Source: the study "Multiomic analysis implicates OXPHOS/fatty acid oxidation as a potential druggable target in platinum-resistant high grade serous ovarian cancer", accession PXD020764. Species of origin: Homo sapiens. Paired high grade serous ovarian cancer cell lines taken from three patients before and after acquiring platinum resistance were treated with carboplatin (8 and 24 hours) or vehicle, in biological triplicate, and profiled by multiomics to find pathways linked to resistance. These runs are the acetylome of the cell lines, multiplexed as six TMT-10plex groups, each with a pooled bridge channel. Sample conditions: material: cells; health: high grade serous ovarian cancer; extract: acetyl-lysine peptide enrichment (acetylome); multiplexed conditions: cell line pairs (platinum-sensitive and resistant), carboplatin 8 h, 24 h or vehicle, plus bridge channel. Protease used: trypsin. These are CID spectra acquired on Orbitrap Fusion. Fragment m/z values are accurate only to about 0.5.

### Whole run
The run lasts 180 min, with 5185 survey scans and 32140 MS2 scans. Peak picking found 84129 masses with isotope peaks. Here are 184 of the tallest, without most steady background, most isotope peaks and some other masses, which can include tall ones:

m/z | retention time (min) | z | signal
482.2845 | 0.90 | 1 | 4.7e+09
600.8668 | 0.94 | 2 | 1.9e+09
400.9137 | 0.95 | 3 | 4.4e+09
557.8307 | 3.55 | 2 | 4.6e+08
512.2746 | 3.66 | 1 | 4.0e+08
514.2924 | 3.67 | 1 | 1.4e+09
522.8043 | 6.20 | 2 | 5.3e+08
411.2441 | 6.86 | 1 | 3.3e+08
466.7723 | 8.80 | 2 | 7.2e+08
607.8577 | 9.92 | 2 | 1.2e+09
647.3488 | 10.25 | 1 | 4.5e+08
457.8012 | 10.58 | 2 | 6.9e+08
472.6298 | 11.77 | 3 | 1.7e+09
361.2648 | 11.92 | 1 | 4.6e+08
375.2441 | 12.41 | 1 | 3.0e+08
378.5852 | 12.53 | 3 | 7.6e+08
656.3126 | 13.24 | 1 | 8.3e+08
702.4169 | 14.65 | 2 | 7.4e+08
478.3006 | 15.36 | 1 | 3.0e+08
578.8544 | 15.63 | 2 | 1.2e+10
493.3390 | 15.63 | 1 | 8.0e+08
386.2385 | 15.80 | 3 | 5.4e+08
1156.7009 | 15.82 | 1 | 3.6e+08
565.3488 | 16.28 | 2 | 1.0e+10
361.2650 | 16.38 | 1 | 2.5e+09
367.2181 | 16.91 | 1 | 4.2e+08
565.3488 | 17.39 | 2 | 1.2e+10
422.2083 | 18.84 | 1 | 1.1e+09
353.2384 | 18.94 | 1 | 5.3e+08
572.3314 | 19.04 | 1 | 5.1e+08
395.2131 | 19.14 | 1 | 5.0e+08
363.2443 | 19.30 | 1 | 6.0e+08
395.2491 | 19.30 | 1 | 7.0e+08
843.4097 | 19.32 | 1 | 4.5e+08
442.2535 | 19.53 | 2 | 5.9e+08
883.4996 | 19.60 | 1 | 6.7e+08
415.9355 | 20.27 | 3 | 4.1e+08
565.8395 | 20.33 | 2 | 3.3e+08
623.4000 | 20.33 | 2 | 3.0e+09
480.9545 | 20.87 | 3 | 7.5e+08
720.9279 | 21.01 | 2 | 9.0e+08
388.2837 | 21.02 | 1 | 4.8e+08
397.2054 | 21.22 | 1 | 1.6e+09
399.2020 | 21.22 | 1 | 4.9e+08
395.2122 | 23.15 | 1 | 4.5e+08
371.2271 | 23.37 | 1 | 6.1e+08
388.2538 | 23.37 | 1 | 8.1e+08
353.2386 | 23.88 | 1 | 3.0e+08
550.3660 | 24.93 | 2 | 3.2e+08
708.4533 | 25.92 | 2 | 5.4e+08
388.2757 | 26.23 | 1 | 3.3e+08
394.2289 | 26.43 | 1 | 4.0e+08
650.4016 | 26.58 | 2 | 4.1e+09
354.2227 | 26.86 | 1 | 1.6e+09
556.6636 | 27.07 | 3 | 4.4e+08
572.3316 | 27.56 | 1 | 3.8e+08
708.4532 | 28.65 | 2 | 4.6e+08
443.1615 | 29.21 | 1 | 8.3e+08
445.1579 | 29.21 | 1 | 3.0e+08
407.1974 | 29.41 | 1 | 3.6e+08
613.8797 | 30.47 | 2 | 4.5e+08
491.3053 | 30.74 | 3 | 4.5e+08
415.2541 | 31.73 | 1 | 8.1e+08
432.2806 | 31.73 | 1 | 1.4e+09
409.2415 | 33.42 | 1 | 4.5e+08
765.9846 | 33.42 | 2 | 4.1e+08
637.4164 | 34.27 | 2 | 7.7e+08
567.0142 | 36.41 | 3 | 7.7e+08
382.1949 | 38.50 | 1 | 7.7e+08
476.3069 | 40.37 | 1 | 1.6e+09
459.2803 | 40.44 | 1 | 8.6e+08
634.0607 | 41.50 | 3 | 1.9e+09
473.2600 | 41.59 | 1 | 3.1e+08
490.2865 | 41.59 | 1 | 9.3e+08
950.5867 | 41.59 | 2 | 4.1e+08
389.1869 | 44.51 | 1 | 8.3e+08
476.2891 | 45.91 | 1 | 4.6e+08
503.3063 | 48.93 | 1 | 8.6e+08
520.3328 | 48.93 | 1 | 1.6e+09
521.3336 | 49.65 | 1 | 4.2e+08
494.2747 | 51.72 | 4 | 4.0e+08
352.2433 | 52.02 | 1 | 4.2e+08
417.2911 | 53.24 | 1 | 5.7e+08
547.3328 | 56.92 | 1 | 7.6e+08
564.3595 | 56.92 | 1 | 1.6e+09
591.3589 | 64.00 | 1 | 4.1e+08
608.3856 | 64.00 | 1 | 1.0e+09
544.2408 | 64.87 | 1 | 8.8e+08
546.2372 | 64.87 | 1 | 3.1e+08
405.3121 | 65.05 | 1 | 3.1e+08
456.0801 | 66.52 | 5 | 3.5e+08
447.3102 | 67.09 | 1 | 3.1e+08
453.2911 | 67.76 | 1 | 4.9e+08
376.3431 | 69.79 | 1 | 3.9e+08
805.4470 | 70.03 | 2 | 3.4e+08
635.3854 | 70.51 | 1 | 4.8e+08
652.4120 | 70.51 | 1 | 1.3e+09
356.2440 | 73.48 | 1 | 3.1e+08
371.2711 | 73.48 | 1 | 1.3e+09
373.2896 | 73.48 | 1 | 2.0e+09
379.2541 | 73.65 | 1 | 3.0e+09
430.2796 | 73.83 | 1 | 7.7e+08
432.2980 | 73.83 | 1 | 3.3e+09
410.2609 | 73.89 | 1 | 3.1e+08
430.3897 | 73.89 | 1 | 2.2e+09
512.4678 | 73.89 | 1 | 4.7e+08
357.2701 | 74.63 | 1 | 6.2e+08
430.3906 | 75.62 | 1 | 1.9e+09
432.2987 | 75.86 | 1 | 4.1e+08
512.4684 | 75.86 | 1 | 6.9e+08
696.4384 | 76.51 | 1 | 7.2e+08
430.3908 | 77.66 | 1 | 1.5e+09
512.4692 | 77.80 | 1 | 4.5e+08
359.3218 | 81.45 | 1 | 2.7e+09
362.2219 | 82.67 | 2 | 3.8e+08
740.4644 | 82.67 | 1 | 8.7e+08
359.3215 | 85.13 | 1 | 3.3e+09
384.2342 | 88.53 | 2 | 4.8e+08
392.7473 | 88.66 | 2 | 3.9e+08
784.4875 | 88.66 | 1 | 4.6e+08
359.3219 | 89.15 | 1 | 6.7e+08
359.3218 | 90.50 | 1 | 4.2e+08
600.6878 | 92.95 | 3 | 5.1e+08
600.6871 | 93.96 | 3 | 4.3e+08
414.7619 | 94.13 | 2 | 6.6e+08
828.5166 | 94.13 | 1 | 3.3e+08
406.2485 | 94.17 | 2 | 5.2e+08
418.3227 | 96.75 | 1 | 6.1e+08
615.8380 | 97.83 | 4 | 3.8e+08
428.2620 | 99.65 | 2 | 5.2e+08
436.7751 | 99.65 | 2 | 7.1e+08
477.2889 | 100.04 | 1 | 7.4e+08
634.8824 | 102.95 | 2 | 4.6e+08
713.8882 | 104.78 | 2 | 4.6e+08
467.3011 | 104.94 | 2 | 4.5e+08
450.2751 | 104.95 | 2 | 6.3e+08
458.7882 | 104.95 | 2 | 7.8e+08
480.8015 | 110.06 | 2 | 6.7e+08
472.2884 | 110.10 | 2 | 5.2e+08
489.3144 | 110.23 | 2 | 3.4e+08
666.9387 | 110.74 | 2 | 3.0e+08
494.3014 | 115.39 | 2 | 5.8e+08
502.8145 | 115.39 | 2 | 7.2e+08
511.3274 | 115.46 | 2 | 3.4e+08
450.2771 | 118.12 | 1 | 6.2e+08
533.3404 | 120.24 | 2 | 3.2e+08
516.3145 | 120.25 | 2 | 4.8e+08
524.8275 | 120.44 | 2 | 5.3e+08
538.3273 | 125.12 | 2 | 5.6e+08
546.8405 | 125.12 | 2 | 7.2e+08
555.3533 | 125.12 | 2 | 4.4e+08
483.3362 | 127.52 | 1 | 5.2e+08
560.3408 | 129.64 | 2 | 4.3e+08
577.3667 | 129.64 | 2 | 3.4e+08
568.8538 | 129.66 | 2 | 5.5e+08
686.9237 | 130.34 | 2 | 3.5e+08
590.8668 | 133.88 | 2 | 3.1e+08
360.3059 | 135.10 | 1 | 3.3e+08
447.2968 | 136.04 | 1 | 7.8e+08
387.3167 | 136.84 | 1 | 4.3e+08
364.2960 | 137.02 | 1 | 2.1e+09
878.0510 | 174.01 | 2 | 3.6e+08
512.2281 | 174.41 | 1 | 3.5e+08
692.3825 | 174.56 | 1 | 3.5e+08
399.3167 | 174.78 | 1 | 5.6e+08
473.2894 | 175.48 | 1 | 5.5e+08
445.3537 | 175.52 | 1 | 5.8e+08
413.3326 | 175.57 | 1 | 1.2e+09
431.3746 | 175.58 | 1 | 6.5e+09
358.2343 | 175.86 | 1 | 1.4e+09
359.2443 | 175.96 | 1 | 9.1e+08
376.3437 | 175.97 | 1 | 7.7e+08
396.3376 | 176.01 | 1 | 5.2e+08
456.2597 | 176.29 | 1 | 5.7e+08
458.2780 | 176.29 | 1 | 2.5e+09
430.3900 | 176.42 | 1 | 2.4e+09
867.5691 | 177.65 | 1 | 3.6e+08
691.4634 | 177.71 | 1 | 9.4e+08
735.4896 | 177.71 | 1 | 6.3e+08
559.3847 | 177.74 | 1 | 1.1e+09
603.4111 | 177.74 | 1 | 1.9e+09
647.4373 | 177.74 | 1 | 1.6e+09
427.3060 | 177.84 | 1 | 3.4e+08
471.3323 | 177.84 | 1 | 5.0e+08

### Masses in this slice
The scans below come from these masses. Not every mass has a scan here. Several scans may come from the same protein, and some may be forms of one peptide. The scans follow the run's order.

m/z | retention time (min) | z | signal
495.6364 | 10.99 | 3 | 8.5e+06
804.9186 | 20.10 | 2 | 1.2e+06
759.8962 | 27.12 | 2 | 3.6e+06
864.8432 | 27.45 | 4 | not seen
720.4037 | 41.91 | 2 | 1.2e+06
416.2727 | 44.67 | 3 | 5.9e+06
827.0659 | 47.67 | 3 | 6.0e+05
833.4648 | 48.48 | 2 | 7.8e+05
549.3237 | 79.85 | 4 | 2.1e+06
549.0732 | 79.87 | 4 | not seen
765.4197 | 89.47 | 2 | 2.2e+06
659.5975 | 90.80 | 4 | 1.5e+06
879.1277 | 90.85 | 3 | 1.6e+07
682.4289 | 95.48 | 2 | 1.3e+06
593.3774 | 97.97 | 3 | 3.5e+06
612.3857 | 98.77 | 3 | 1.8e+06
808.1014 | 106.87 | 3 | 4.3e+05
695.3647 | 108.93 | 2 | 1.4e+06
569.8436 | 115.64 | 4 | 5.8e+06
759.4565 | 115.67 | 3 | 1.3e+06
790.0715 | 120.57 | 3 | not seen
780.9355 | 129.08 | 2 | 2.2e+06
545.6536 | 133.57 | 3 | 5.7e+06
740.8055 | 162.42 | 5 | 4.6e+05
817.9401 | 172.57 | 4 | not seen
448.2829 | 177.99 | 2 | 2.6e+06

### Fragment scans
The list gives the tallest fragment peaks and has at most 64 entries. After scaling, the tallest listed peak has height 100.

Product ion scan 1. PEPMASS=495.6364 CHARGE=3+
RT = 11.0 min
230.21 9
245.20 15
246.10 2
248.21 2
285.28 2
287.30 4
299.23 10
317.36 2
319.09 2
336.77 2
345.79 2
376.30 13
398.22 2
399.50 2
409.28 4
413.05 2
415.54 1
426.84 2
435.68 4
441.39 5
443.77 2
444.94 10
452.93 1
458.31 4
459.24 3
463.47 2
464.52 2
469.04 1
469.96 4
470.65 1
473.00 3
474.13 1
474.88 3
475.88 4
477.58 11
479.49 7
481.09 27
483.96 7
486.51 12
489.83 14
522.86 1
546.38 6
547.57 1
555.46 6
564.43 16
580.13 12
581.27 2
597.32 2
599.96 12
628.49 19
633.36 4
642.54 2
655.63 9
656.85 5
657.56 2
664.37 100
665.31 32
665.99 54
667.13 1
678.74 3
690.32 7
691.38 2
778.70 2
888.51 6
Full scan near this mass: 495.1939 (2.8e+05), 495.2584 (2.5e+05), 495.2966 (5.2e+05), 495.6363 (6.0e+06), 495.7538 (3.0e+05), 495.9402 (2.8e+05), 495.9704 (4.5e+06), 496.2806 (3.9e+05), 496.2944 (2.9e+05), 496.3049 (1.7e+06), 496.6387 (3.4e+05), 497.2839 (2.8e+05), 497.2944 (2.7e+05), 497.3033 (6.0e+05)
Fragment matches: 376.30 y1; 546.38 y2; 633.36 y3; 690.32 y4; 888.51 y6; 444.94 y6^2; 599.96 y9^2; 287.30 b1; 441.39 b3; 299.23 b4^2; 555.46 b9^2; 489.83 parent-H2O^3; 547.57 y2 M+1; 691.38 y4 M+1
Candidate peptides:
1. (tmt)-GPGRPTGSK(ac)K(tmt): 0.99
Protein: High mobility group protein B2 (HMGB2, P26583)

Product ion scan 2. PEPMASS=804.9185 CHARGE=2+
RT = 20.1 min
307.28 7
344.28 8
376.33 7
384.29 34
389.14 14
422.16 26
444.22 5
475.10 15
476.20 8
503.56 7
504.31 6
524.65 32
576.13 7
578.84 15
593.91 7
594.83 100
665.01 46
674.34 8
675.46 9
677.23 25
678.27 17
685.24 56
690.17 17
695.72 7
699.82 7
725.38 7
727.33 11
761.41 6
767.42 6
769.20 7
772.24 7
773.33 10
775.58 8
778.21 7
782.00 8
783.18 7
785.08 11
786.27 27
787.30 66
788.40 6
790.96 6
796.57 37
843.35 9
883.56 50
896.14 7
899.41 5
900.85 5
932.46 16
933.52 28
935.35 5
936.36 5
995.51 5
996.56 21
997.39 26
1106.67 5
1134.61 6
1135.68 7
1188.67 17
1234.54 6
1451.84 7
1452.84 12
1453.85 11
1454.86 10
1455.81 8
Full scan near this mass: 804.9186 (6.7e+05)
Fragment matches: 376.33 y1; 674.34 y3; 932.46 y5; 524.65 y6^2; 1134.61 y7; 344.28 b1; 475.10 b2; 677.23 b4; 935.35 b6; 786.27 y4-NH3; 778.21 a5
Candidate peptides:
1. (tmt)-NMSDEEK(ac)QK(tmt): 0.99
Protein: Tetratricopeptide repeat protein 1 (TTC1, Q99614)

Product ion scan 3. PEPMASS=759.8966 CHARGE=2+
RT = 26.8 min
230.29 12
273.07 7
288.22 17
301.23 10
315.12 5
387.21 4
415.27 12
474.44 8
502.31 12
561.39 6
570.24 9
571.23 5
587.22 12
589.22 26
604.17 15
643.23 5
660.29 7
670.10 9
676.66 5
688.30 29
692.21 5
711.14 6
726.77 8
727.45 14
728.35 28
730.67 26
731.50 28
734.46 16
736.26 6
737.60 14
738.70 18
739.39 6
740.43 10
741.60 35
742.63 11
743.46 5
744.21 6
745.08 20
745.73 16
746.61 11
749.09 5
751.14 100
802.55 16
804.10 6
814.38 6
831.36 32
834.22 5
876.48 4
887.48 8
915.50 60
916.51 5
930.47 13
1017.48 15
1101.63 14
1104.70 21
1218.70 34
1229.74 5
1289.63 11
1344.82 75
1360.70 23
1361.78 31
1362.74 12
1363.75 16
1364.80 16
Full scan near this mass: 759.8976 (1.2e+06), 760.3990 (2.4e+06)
Fragment matches: 604.17 y4; 831.36 y6; 930.47 y7; 1017.48 y8; 1104.70 y9; 1218.70 y10; 301.23 b1; 415.27 b2; 502.31 b3; 589.22 b4; 688.30 b5; 915.50 b7; 1101.63 b8; 1229.74 b9; 1344.82 b10; 587.22 y4-NH3; 814.38 y6-NH3; 727.45 b6-H2O; 728.35 b6-NH3; 387.21 a2; 474.44 a3; 561.39 a4; 660.29 a5; 887.48 a7; 751.14 parent-H2O^2; 916.51 b7 M+1
Candidate peptides:
1. (tmt)-ANSSVGK(ac)WQDR: 0.99
Protein: Pre-mRNA 3'-end-processing factor FIP1 (FIP1L1, Q6UN15)

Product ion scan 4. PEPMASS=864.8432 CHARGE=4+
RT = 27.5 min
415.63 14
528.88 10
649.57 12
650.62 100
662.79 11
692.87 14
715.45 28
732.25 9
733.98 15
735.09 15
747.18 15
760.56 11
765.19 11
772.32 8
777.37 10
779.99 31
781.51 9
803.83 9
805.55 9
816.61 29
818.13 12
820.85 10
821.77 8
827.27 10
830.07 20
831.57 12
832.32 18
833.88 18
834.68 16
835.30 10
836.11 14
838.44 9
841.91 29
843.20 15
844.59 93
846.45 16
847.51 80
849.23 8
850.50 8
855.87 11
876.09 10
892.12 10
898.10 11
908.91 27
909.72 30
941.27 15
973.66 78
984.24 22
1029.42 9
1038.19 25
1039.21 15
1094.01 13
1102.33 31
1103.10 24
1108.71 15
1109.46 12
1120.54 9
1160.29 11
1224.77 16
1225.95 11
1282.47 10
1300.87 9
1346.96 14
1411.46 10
Fragment matches: 765.19 y6; 528.88 b5^2; 1300.87 b7; 650.62 b7^2; 715.45 b8^2; 779.99 b9^2; 844.59 b10^2; 908.91 b11^2; 973.66 b12^2; 1038.19 b13^2; 1102.33 b14^2; 1160.29 b15^2; 1224.77 b16^2; 1346.96 b18^2
Candidate peptides:
1. (tmt)-K(tmt)NEPEDEEEEEEEEDEDEEEEDED: 0.99
Protein: High mobility group protein B2 (HMGB2, P26583)

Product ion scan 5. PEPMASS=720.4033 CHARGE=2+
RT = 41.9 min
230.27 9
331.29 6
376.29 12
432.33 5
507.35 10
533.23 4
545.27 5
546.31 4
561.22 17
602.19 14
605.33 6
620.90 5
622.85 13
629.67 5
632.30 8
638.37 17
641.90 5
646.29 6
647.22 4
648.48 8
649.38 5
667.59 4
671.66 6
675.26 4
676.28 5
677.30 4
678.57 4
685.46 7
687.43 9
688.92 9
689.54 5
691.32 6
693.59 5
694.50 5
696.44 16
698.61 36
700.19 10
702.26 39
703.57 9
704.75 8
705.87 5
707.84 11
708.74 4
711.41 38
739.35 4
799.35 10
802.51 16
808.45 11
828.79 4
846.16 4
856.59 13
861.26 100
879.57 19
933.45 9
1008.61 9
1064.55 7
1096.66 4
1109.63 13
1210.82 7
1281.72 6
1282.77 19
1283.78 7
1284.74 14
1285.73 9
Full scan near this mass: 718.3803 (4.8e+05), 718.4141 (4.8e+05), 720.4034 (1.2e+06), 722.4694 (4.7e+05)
Fragment matches: 376.29 y1; 507.35 y2; 638.37 y3; 808.45 y4; 879.57 y5; 1008.61 y6; 1109.63 y7; 331.29 b1; 432.33 b2; 561.22 b3; 632.30 b4; 802.51 b5; 933.45 b6; 1064.55 b7; 711.41 parent-H2O^2
Candidate peptides:
1. (tmt)-TTEAK(ac)MMK(tmt): 0.99
Protein: Zinc finger Ran-binding domain-containing protein 2 (ZRANB2, O95218)

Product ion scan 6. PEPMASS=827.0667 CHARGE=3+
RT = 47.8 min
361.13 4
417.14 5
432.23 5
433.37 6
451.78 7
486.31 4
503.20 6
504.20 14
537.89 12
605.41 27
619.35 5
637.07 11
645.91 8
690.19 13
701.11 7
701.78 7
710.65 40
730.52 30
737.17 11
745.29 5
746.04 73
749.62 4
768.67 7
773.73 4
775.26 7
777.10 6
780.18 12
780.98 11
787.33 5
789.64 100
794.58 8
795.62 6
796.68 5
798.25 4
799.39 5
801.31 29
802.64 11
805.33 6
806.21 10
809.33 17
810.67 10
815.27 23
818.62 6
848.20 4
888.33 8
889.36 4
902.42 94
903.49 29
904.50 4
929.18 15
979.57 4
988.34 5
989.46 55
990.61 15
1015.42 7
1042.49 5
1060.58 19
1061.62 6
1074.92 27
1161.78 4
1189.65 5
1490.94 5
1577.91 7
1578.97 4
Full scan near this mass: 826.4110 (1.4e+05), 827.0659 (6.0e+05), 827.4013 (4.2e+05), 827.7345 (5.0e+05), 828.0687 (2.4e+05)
Fragment matches: 433.37 y3; 504.20 y4; 605.41 y5; 805.33 y7; 902.42 y8; 451.78 y8^2; 989.46 y9; 1060.58 y10; 1189.65 y11; 361.13 b1; 432.23 b2; 503.20 b3; 730.52 b5; 801.31 b6; 888.33 b7; 537.89 b9^2; 1161.78 b10; 645.91 b11^2; 710.65 b12^2; 746.04 b13^2; 1577.91 b14; 789.64 b14^2; 1042.49 y10-H2O; 637.07 b11-H2O^2; 929.18 b17-H2O^2; 889.36 b7 M+1; 903.49 y8 M+1; 990.61 y9 M+1; 1061.62 y10 M+1; 1578.97 b14 M+1
Candidate peptides:
1. (tmt)-MAAGK(ac)ASGESEEASPSLTAEER: 0.99
Protein: Lysine-specific demethylase 6A (KDM6A, O15550)

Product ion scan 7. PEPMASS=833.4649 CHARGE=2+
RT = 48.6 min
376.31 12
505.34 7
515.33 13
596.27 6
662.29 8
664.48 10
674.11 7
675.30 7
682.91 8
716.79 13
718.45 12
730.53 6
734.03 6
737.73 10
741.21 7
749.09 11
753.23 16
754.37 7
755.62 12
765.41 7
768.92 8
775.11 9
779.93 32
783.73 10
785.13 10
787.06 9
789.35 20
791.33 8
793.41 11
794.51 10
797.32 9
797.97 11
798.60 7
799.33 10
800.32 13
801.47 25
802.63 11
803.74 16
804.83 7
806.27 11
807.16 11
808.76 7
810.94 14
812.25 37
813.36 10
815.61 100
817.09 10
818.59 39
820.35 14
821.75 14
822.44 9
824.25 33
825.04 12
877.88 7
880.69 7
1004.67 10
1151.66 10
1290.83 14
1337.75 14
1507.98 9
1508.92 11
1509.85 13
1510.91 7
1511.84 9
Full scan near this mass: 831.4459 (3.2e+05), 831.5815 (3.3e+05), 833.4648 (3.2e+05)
Fragment matches: 376.31 y1; 505.34 y2; 789.35 y4; 1004.67 y7; 1151.66 y8; 1337.75 y10; 515.33 b3; 662.29 b4; 806.27 b6; 1290.83 b10; 824.25 parent-H2O^2
Candidate peptides:
1. (tmt)-VGEFSGANK(ac)EK(tmt): 0.99
Protein: Thioredoxin (TXN, P10599)

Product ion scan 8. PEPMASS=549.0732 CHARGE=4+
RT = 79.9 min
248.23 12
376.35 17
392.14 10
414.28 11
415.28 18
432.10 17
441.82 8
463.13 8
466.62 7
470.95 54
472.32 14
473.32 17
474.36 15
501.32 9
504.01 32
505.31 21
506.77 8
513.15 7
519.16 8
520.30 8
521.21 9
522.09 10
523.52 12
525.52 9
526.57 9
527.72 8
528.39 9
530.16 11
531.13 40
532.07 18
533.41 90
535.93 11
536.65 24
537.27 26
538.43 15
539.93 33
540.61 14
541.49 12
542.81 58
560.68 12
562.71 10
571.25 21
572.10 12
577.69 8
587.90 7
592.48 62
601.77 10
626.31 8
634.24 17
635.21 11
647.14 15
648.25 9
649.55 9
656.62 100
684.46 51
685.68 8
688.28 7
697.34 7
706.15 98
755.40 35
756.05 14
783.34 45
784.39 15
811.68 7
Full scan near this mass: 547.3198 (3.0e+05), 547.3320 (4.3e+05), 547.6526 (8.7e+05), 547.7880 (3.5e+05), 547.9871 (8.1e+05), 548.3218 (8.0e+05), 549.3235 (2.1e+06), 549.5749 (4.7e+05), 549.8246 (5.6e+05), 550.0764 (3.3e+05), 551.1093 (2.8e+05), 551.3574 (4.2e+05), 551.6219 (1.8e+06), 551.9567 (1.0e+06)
Fragment matches: 542.81 y8^2; 592.48 y9^2; 656.62 y10^2; 706.15 y11^2; 470.95 y11^3; 755.40 y12^2; 504.01 y12^3; 472.32 b2; 571.25 b3; 684.46 b4; 783.34 b5; 784.39 b5 M+1
Candidate peptides:
1. (tmt)-ELVLVVQVHNRPEYLR: 0.99
Protein: Alpha-1,6-mannosyl-glycoprotein 2-beta-N-acetylglucosaminyltransferase (MGAT2, Q10469)

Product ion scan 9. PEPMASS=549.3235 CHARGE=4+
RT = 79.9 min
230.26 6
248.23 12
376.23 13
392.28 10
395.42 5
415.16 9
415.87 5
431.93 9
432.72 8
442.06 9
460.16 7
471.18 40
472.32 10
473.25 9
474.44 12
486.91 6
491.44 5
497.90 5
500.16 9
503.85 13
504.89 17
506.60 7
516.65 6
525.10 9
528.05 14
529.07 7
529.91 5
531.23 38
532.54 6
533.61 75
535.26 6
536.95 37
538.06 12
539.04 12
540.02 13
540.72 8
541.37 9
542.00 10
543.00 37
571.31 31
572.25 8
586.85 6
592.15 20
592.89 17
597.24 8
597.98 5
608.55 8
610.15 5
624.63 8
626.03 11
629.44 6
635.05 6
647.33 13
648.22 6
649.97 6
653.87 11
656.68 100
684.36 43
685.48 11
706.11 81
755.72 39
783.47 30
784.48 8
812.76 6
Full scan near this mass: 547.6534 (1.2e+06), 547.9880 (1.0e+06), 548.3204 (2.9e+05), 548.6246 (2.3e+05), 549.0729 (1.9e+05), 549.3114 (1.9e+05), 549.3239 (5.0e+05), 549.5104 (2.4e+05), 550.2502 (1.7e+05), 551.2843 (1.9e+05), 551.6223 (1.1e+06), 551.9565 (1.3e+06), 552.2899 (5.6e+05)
Fragment matches: 474.44 y7^2; 543.00 y8^2; 592.15 y9^2; 656.68 y10^2; 706.11 y11^2; 471.18 y11^3; 755.72 y12^2; 571.31 b3; 684.36 b4; 783.47 b5; 572.25 b3 M+1; 685.48 b4 M+1; 784.48 b5 M+1
Candidate peptides:
1. (tmt)-ELVLVVQVHNRPEYLR via the M+1 peak: 0.98
Protein: Alpha-1,6-mannosyl-glycoprotein 2-beta-N-acetylglucosaminyltransferase (MGAT2, Q10469)

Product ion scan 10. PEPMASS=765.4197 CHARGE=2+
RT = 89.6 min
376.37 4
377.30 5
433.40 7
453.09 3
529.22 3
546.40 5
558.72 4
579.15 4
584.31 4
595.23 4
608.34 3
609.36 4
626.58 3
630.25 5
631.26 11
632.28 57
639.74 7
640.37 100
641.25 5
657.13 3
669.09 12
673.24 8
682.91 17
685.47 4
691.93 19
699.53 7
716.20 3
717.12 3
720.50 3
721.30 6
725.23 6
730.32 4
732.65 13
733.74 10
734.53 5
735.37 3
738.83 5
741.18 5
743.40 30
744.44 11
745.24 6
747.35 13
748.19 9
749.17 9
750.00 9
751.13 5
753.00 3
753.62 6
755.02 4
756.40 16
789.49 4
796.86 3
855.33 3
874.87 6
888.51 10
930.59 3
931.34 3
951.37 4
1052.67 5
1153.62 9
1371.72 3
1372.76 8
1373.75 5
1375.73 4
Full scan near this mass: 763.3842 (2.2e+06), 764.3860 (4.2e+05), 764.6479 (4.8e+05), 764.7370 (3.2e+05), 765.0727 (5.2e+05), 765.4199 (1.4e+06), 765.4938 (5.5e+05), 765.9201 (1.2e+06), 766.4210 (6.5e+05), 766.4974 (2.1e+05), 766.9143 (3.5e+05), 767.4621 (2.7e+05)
Fragment matches: 951.37 y7; 1052.67 y8; 1153.62 y9; 377.30 b1; 749.17 b4; 682.91 b9^2; 608.34 y5-NH3; 732.65 b4-NH3; 888.51 b5-NH3; 721.30 a4; 756.40 parent-H2O^2
Candidate peptides:
1. (tmt)-FTTK(ac)RPNTFF: 0.90
Protein: Large ribosomal subunit protein eL20 (RPL18A, Q02543)

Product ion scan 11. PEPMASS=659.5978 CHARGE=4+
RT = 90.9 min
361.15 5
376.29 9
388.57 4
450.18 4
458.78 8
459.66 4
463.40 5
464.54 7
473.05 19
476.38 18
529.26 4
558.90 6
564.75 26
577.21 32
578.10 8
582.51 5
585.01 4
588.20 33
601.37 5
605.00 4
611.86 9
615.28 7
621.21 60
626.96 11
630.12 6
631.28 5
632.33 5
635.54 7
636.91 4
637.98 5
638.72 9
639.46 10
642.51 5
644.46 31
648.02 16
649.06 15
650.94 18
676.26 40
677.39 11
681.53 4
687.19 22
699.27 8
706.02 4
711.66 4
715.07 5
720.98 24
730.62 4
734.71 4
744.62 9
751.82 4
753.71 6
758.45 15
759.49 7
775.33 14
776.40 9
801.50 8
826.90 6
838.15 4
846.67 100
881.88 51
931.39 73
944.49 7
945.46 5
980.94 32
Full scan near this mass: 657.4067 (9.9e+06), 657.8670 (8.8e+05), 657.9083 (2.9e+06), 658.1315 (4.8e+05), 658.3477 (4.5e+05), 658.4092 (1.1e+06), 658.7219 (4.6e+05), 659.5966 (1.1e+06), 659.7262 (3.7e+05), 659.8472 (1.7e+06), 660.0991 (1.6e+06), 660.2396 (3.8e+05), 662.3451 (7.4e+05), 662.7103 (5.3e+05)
Fragment matches: 361.15 y3; 476.38 y4; 577.21 y5; 676.26 y6; 775.33 y7; 846.67 y15^2; 626.96 y16^3; 529.26 b3; 644.46 b4; 758.45 b5; 944.49 b6; 881.88 b13^2; 588.20 b13^3; 931.39 b14^2; 621.21 b14^3; 980.94 b15^2; 687.19 b16^3; 720.98 b17^3; 564.75 y15^3 or b12^3; 578.10 y5 M+1; 677.39 y6 M+1; 759.49 b5 M+1
Candidate peptides:
1. (tmt)-SIVDNWPENHVK(ac)AVVVTDGER: 0.99
Protein: NAD-dependent malic enzyme, mitochondrial (ME2, P23368)

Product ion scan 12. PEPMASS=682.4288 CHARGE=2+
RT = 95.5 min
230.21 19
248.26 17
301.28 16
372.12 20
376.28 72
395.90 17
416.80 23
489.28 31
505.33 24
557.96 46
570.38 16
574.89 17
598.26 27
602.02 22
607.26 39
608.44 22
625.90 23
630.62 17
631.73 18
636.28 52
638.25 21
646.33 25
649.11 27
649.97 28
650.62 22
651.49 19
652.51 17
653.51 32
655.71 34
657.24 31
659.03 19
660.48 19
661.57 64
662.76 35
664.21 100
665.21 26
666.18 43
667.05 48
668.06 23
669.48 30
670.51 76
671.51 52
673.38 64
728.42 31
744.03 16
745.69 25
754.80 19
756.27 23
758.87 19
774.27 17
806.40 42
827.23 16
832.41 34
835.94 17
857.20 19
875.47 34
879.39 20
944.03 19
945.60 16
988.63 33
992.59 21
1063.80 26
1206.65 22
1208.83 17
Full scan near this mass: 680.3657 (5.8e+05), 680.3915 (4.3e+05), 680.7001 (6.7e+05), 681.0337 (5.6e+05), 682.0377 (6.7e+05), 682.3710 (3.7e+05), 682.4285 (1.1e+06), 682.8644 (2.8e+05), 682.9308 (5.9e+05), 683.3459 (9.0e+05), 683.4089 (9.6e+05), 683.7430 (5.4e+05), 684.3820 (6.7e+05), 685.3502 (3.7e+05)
Fragment matches: 376.28 y1; 489.28 y2; 636.28 y3; 806.40 y4; 992.59 y5; 1063.80 y6; 301.28 b1; 372.12 b2; 728.42 b4; 875.47 b5; 988.63 b6; 673.38 parent-H2O^2
Candidate peptides:
1. (tmt)-AAWK(ac)FIK(tmt): 0.99
Protein: Puromycin-sensitive aminopeptidase (NPEPPS, P55786)

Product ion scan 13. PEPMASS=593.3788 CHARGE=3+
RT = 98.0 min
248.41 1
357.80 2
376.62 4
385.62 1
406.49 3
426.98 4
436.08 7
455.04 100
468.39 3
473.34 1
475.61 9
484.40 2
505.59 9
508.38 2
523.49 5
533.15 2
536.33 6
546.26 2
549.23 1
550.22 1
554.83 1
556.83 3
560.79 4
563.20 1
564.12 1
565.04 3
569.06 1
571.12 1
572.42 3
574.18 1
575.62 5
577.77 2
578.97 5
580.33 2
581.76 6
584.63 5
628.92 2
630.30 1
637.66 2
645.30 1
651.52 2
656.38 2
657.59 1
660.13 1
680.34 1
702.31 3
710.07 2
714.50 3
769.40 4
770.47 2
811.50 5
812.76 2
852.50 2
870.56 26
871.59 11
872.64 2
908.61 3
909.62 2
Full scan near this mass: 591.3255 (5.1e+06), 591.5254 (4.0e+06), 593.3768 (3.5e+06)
Fragment matches: 714.50 y4; 811.50 y5; 908.61 y6; 455.04 y6^2; 505.59 y7^2; 656.38 b4; 769.40 b5; 870.56 b6; 426.98 b6-H2O^2; 475.61 b7-H2O^2; 572.42 b9-H2O^2; 770.47 b5 M+1; 871.59 b6 M+1; 909.62 y6 M+1
Candidate peptides:
1. (tmt)-LEAIITPPPAK(ac)K(tmt): 0.99
Protein: Core histone macro-H2A.1 (MACROH2A1, O75367)

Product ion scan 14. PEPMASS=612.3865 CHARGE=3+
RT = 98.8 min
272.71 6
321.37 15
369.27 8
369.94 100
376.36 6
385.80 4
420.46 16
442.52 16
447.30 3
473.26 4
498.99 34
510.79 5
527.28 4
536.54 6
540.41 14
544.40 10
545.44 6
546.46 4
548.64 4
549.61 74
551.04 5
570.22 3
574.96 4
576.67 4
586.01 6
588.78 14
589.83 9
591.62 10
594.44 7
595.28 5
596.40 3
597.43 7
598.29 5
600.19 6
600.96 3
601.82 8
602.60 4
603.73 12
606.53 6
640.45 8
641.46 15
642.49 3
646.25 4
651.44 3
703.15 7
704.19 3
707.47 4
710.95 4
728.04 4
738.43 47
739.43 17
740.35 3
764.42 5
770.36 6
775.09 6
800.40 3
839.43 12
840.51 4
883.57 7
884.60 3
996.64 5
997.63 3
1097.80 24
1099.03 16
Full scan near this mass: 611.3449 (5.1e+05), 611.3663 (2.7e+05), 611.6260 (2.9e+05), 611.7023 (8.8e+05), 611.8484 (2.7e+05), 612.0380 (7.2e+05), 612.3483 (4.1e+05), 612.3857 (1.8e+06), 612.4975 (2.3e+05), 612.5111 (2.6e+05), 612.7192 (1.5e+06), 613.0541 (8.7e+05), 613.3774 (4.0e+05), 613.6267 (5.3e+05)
Fragment matches: 376.36 y1; 447.30 y2; 544.40 y3; 272.71 y3^2; 641.46 y4; 321.37 y4^2; 738.43 y5; 369.94 y5^2; 839.43 y6; 420.46 y6^2; 775.09 y12^2; 385.80 b5^2; 883.57 b6; 442.52 b6^2; 996.64 b7; 498.99 b7^2; 1097.80 b8; 549.61 b8^2; 540.41 b8-H2O^2; 642.49 y4 M+1; 739.43 y5 M+1; 840.51 y6 M+1; 884.60 b6 M+1; 997.63 b7 M+1
Candidate peptides:
1. (tmt)-GK(ac)LEAIITPPPAK(tmt): 0.99
Protein: Core histone macro-H2A.1 (MACROH2A1, O75367)

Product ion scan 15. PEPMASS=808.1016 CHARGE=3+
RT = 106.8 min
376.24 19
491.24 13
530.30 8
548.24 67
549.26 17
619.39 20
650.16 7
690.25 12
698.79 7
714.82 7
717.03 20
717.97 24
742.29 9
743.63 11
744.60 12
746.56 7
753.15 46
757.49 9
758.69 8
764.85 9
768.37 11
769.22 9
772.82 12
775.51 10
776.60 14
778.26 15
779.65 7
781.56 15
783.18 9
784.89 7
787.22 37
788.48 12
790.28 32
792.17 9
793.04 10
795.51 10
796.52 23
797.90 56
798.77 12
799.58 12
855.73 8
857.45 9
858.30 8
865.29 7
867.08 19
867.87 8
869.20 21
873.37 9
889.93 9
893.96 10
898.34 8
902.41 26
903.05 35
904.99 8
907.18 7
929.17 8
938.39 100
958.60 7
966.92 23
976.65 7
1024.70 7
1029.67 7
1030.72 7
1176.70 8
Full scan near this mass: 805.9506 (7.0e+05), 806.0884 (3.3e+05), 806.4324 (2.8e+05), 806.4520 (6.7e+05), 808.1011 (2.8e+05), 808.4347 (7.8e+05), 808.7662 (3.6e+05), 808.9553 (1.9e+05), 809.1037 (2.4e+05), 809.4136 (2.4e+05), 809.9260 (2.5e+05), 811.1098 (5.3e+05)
Fragment matches: 376.24 y1; 491.24 y2; 548.24 y3; 619.39 y4; 690.25 y5; 976.65 y16^2; 857.45 b5; 958.60 b6; 1029.67 b7; 1176.70 b8; 753.15 b11^2; 867.08 b13^2; 902.41 b14^2; 938.39 b15^2; 966.92 b16^2; 530.30 y3-H2O; 549.26 y3 M+1
Candidate peptides:
1. (tmt)-QIESK(ac)TAFQEALDAAGDK(tmt): 0.99
Protein: Thioredoxin (TXN, P10599)

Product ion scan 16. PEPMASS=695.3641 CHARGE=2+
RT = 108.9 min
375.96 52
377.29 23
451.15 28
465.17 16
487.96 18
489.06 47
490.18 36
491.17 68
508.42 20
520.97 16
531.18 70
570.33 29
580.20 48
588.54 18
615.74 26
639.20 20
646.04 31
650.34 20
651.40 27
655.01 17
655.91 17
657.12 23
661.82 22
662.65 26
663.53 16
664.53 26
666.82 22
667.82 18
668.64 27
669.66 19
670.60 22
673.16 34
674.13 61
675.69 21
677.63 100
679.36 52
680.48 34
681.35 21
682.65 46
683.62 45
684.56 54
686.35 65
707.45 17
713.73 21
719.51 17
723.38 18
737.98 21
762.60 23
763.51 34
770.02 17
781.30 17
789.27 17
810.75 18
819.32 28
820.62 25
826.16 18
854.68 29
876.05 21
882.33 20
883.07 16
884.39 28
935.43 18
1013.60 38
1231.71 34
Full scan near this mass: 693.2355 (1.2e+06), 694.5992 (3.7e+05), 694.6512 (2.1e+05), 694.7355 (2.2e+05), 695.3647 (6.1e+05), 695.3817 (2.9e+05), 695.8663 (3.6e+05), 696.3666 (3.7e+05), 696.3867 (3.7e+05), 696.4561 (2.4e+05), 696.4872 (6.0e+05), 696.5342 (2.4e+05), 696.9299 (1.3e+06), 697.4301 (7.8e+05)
Fragment matches: 781.30 y6; 882.33 y7; 1013.60 y8; 377.29 b1; 508.42 b2; 884.39 b5; 686.35 parent-H2O^2
Candidate peptides:
1. (tmt)-FMTFQMSLR: 0.30
Protein: Cohesin subunit SA-2 (STAG2, Q8N3U4), if the peptide is right

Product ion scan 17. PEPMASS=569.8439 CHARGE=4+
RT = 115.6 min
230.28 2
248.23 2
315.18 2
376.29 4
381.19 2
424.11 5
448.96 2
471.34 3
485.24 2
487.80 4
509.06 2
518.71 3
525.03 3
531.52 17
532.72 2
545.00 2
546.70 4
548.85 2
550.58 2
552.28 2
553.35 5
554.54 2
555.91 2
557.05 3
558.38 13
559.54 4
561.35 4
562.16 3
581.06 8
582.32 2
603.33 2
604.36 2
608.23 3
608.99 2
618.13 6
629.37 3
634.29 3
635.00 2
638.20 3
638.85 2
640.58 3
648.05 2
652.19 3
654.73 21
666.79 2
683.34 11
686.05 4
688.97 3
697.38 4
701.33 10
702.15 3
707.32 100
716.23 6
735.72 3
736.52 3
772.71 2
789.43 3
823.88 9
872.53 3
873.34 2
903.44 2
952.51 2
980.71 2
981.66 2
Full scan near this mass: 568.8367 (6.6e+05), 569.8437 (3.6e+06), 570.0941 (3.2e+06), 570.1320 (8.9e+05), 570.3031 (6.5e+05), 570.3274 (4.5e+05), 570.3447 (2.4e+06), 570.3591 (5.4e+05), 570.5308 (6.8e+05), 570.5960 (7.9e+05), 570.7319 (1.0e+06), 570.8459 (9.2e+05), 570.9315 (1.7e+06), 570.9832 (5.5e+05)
Fragment matches: 376.29 y1; 531.52 y5^2; 581.06 y6^2; 654.73 y7^2; 603.33 b3-NH3; 789.43 b4-NH3; 952.51 b5-NH3; 707.32 b9-H2O^2 or b9-NH3^2
Candidate peptides:
1. (tmt)-SRFWYFVSQLK(tmt)K(tmt): 0.99
Protein: Large ribosomal subunit protein eL20 (RPL18A, Q02543)

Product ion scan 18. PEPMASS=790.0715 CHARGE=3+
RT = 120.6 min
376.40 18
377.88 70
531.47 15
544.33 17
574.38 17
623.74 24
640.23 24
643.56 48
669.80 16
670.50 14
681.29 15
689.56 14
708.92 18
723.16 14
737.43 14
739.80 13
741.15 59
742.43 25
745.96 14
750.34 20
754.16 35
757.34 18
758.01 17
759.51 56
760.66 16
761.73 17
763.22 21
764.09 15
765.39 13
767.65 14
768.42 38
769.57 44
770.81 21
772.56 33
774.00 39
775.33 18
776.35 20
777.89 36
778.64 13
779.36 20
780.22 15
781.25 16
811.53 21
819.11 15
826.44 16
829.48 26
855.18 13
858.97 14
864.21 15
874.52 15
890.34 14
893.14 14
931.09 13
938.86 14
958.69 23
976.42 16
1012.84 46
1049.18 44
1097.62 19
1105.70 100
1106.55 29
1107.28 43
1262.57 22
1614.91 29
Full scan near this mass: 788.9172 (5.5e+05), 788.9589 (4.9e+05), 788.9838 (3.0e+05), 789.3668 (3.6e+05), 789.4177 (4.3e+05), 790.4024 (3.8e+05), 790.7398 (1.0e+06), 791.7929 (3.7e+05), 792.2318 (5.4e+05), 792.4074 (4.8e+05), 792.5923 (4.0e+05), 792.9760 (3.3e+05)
Fragment matches: 754.16 y5; 377.88 y5^2; 640.23 y9^2; 1012.84 y16^2; 544.33 b3; 643.56 b4; 742.43 b5; 829.48 b6; 976.42 b7; 670.50 b10^2; 750.34 b11^2; 1614.91 b12; 1049.18 b15^2; 1097.62 b16^2; 574.38 y4-NH3; 737.43 y5-NH3; 811.53 b6-H2O
Candidate peptides:
1. (tmt)-NSLVVSFLSYC(cam)DYYRPR: 0.99
Protein: DNA (cytosine-5)-methyltransferase 1 (DNMT1, P26358)

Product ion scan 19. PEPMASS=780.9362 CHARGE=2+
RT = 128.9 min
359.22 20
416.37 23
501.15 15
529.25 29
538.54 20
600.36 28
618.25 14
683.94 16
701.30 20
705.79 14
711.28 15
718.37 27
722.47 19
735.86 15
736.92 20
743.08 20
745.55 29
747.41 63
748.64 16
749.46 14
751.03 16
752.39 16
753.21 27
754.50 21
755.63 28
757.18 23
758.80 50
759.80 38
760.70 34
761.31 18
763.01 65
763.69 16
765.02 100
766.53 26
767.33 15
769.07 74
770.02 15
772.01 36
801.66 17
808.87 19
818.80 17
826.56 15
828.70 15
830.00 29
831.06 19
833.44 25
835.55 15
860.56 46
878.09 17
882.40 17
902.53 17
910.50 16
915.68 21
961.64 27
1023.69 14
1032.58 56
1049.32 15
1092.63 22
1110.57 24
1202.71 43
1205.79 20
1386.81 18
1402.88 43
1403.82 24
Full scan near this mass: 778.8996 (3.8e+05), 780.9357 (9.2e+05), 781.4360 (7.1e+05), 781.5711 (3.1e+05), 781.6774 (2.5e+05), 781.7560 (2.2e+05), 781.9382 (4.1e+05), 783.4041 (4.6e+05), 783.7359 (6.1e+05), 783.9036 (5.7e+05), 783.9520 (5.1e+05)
Fragment matches: 701.30 y5; 961.64 y7; 1032.58 y8; 1202.71 y10; 359.22 b1; 416.37 b2; 529.25 b3; 600.36 b4; 747.41 b5; 860.56 b6; 1023.69 b7; 1110.57 b8; 1386.81 b10; 1092.63 b8-H2O; 1205.79 b9-H2O; 772.01 parent-H2O^2
Candidate peptides:
1. (tmt)-EGIAFLYSLYR: 0.99
Protein: DNA excision repair protein ERCC-6-like (ERCC6L, Q2NKX8)

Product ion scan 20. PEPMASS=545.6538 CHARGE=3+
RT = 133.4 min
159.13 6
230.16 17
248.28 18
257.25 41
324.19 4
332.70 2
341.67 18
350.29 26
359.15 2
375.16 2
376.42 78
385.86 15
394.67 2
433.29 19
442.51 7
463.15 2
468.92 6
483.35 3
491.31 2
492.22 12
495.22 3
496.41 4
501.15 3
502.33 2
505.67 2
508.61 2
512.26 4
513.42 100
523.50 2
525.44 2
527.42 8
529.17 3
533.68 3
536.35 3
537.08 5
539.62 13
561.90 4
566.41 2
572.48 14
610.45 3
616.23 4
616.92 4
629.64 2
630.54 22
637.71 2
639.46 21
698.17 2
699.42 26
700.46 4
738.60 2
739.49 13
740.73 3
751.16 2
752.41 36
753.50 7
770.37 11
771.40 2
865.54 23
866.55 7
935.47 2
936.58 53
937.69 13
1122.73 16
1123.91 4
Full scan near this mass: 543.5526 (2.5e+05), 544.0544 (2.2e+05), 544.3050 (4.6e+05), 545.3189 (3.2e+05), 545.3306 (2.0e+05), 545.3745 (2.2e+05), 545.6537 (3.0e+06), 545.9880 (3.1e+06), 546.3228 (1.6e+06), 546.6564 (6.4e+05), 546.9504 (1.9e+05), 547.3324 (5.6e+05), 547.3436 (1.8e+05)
Fragment matches: 376.42 y1; 513.42 y2; 257.25 y2^2; 699.42 y3; 350.29 y3^2; 770.37 y4; 385.86 y4^2; 442.51 y5^2; 572.48 y7^2; 492.22 b2; 639.46 b3; 752.41 b4; 865.54 b5; 433.29 b5^2; 936.58 b6; 468.92 b6^2; 1122.73 b7; 561.90 b7^2; 630.54 b8^2; 496.41 y2-NH3; 159.13 W immonium; 700.46 y3 M+1; 771.40 y4 M+1; 937.69 b6 M+1; 1123.91 b7 M+1
Candidate peptides:
1. (tmt)-FDFLLAWHK(tmt): 0.99
Protein: Ribonuclease P protein subunit p40 (RPP40, O75818)

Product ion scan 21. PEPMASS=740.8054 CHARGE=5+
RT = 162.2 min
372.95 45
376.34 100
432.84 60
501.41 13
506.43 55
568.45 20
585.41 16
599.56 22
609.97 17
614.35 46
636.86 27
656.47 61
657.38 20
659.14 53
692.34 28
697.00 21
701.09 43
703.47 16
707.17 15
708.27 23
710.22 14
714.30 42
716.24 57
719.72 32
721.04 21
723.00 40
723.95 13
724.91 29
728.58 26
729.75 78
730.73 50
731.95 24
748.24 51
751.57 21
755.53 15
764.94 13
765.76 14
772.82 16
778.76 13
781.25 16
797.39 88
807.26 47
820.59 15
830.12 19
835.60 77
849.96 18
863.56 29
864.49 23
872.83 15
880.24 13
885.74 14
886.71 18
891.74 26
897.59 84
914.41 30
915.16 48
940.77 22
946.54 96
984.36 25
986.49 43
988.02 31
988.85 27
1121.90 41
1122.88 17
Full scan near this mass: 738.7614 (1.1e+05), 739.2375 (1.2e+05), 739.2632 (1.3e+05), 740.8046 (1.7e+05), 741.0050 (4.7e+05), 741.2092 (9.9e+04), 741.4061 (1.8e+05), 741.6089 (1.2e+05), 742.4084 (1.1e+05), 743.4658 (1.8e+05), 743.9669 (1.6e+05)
Fragment matches: 372.95 y4^2; 568.45 y7^2; 636.86 y8^2; 701.09 y9^2; 764.94 y10^2; 914.41 y13^2; 988.02 y14^2; 659.14 y14^3; 697.00 y15^3; 1121.90 y17^2; 748.24 y17^3; 797.39 y18^3; 946.54 y21^3; 501.41 b3; 614.35 b4; 751.57 b5; 376.34 b5^2; 432.84 b6^2; 506.43 b7^2; 599.56 b8^2; 656.47 b9^2; 778.76 b11^2; 807.26 b12^2; 863.56 b13^2; 986.49 b23^3
Candidate peptides:
1. (tmt)-EAALHIFWNFPGIFGNQQQHYLDVIK(tmt)R: 0.99
Protein: Importin-5 (IPO5, O00410)

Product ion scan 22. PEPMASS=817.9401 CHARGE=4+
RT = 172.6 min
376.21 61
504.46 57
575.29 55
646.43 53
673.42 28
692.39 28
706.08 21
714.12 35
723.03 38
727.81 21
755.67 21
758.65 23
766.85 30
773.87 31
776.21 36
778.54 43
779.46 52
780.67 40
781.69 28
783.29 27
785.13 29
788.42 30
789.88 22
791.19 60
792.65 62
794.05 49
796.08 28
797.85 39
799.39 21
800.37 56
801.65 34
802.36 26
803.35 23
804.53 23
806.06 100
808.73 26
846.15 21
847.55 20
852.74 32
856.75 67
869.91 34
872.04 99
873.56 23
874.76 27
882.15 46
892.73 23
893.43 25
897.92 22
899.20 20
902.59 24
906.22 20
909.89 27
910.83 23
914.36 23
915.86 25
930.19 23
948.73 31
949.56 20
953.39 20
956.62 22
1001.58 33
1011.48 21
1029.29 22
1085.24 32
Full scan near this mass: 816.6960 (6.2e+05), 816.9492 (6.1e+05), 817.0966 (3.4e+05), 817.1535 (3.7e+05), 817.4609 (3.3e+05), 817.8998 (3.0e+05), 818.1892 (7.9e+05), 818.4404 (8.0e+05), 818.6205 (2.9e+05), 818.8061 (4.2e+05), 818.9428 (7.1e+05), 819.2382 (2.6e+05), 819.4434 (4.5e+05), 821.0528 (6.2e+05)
Fragment matches: 376.21 y1; 504.46 y2; 575.29 y3; 646.43 y4; 792.65 y15^2; 856.75 y16^2; 1085.24 y20^2; 692.39 b3; 953.39 b5; 723.03 b9^2; 779.46 b10^2; 872.04 b12^2
Candidate peptides:
1. (tmt)-EK(ac)YC(cam)TFNDDIQGTAAVALAGLLAAQK(tmt): 0.90
Protein: NAD-dependent malic enzyme, mitochondrial (ME2, P23368)

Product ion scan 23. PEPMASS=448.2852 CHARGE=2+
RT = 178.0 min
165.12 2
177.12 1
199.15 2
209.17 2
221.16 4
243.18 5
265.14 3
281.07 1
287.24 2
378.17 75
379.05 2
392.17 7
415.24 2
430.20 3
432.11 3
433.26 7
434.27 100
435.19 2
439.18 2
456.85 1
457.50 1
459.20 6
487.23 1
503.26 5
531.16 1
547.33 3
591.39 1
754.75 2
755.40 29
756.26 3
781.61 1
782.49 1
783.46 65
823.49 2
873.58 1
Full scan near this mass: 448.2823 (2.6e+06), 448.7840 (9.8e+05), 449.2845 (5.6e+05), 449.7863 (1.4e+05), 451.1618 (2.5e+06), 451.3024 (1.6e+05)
Fragment matches: none
Candidate peptides: no peptide assigned

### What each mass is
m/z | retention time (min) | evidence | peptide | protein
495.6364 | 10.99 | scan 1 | (tmt)-GPGRPTGSK(ac)K(tmt) | HMGB2
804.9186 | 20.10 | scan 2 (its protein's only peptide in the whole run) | (tmt)-NMSDEEK(ac)QK(tmt) | TTC1 (rests on one peptide)
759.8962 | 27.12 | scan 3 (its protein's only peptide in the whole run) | (tmt)-ANSSVGK(ac)WQDR | FIP1L1 (rests on one peptide)
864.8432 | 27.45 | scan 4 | (tmt)-K(tmt)NEPEDEEEEEEEEDEDEEEEDED | HMGB2
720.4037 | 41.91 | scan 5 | (tmt)-TTEAK(ac)MMK(tmt) | ZRANB2
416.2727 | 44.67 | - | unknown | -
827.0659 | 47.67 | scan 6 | (tmt)-MAAGK(ac)ASGESEEASPSLTAEER | KDM6A
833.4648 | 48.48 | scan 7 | (tmt)-VGEFSGANK(ac)EK(tmt) | TXN
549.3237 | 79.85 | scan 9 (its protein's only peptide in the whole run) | (tmt)-ELVLVVQVHNRPEYLR via the M+1 peak | MGAT2 (rests on one peptide)
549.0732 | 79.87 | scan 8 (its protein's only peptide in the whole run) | (tmt)-ELVLVVQVHNRPEYLR | MGAT2 (rests on one peptide)
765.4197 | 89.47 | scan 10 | (tmt)-FTTK(ac)RPNTFF | RPL18A
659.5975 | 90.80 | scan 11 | (tmt)-SIVDNWPENHVK(ac)AVVVTDGER | ME2
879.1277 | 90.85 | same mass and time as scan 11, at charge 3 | (tmt)-SIVDNWPENHVK(ac)AVVVTDGER | ME2
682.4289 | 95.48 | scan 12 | (tmt)-AAWK(ac)FIK(tmt) | NPEPPS
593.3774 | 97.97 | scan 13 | (tmt)-LEAIITPPPAK(ac)K(tmt) | MACROH2A1
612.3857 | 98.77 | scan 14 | (tmt)-GK(ac)LEAIITPPPAK(tmt) | MACROH2A1
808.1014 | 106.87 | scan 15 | (tmt)-QIESK(ac)TAFQEALDAAGDK(tmt) | TXN
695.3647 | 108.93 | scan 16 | (tmt)-FMTFQMSLR (only a guess) | STAG2, if the peptide is right
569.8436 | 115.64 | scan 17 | (tmt)-SRFWYFVSQLK(tmt)K(tmt) | RPL18A
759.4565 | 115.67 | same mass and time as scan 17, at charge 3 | (tmt)-SRFWYFVSQLK(tmt)K(tmt) | RPL18A
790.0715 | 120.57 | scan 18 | (tmt)-NSLVVSFLSYC(cam)DYYRPR | DNMT1
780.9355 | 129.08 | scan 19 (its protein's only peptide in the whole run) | (tmt)-EGIAFLYSLYR | ERCC6L (rests on one peptide)
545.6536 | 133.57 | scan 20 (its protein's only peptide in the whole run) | (tmt)-FDFLLAWHK(tmt) | RPP40 (rests on one peptide)
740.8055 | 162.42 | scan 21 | (tmt)-EAALHIFWNFPGIFGNQQQHYLDVIK(tmt)R | IPO5
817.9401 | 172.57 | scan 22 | (tmt)-EK(ac)YC(cam)TFNDDIQGTAAVALAGLLAAQK(tmt) | ME2
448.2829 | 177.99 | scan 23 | unknown | -

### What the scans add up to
- Scans 1 and 4: 2 peptides of High mobility group protein B2 (HMGB2, P26583). These scans cover residues 174-207 of its 209 residues.
- Scans 7 and 15: 2 peptides of Thioredoxin (TXN, P10599). These scans cover residues 4-21 and 86-96 of its 105 residues.
- Scans 10 and 17: 2 peptides of Large ribosomal subunit protein eL20 (RPL18A, Q02543). These scans cover residues 42-53 and 167-176 of its 176 residues.
- Scans 11 and 22: 2 peptides of NAD-dependent malic enzyme, mitochondrial (ME2, P23368). These scans cover residues 145-165 and 271-296 of its 584 residues.
- Scans 13 and 14: 2 peptides of Core histone macro-H2A.1 (MACROH2A1, O75367). These scans cover residues 122-135 of its 369 residues.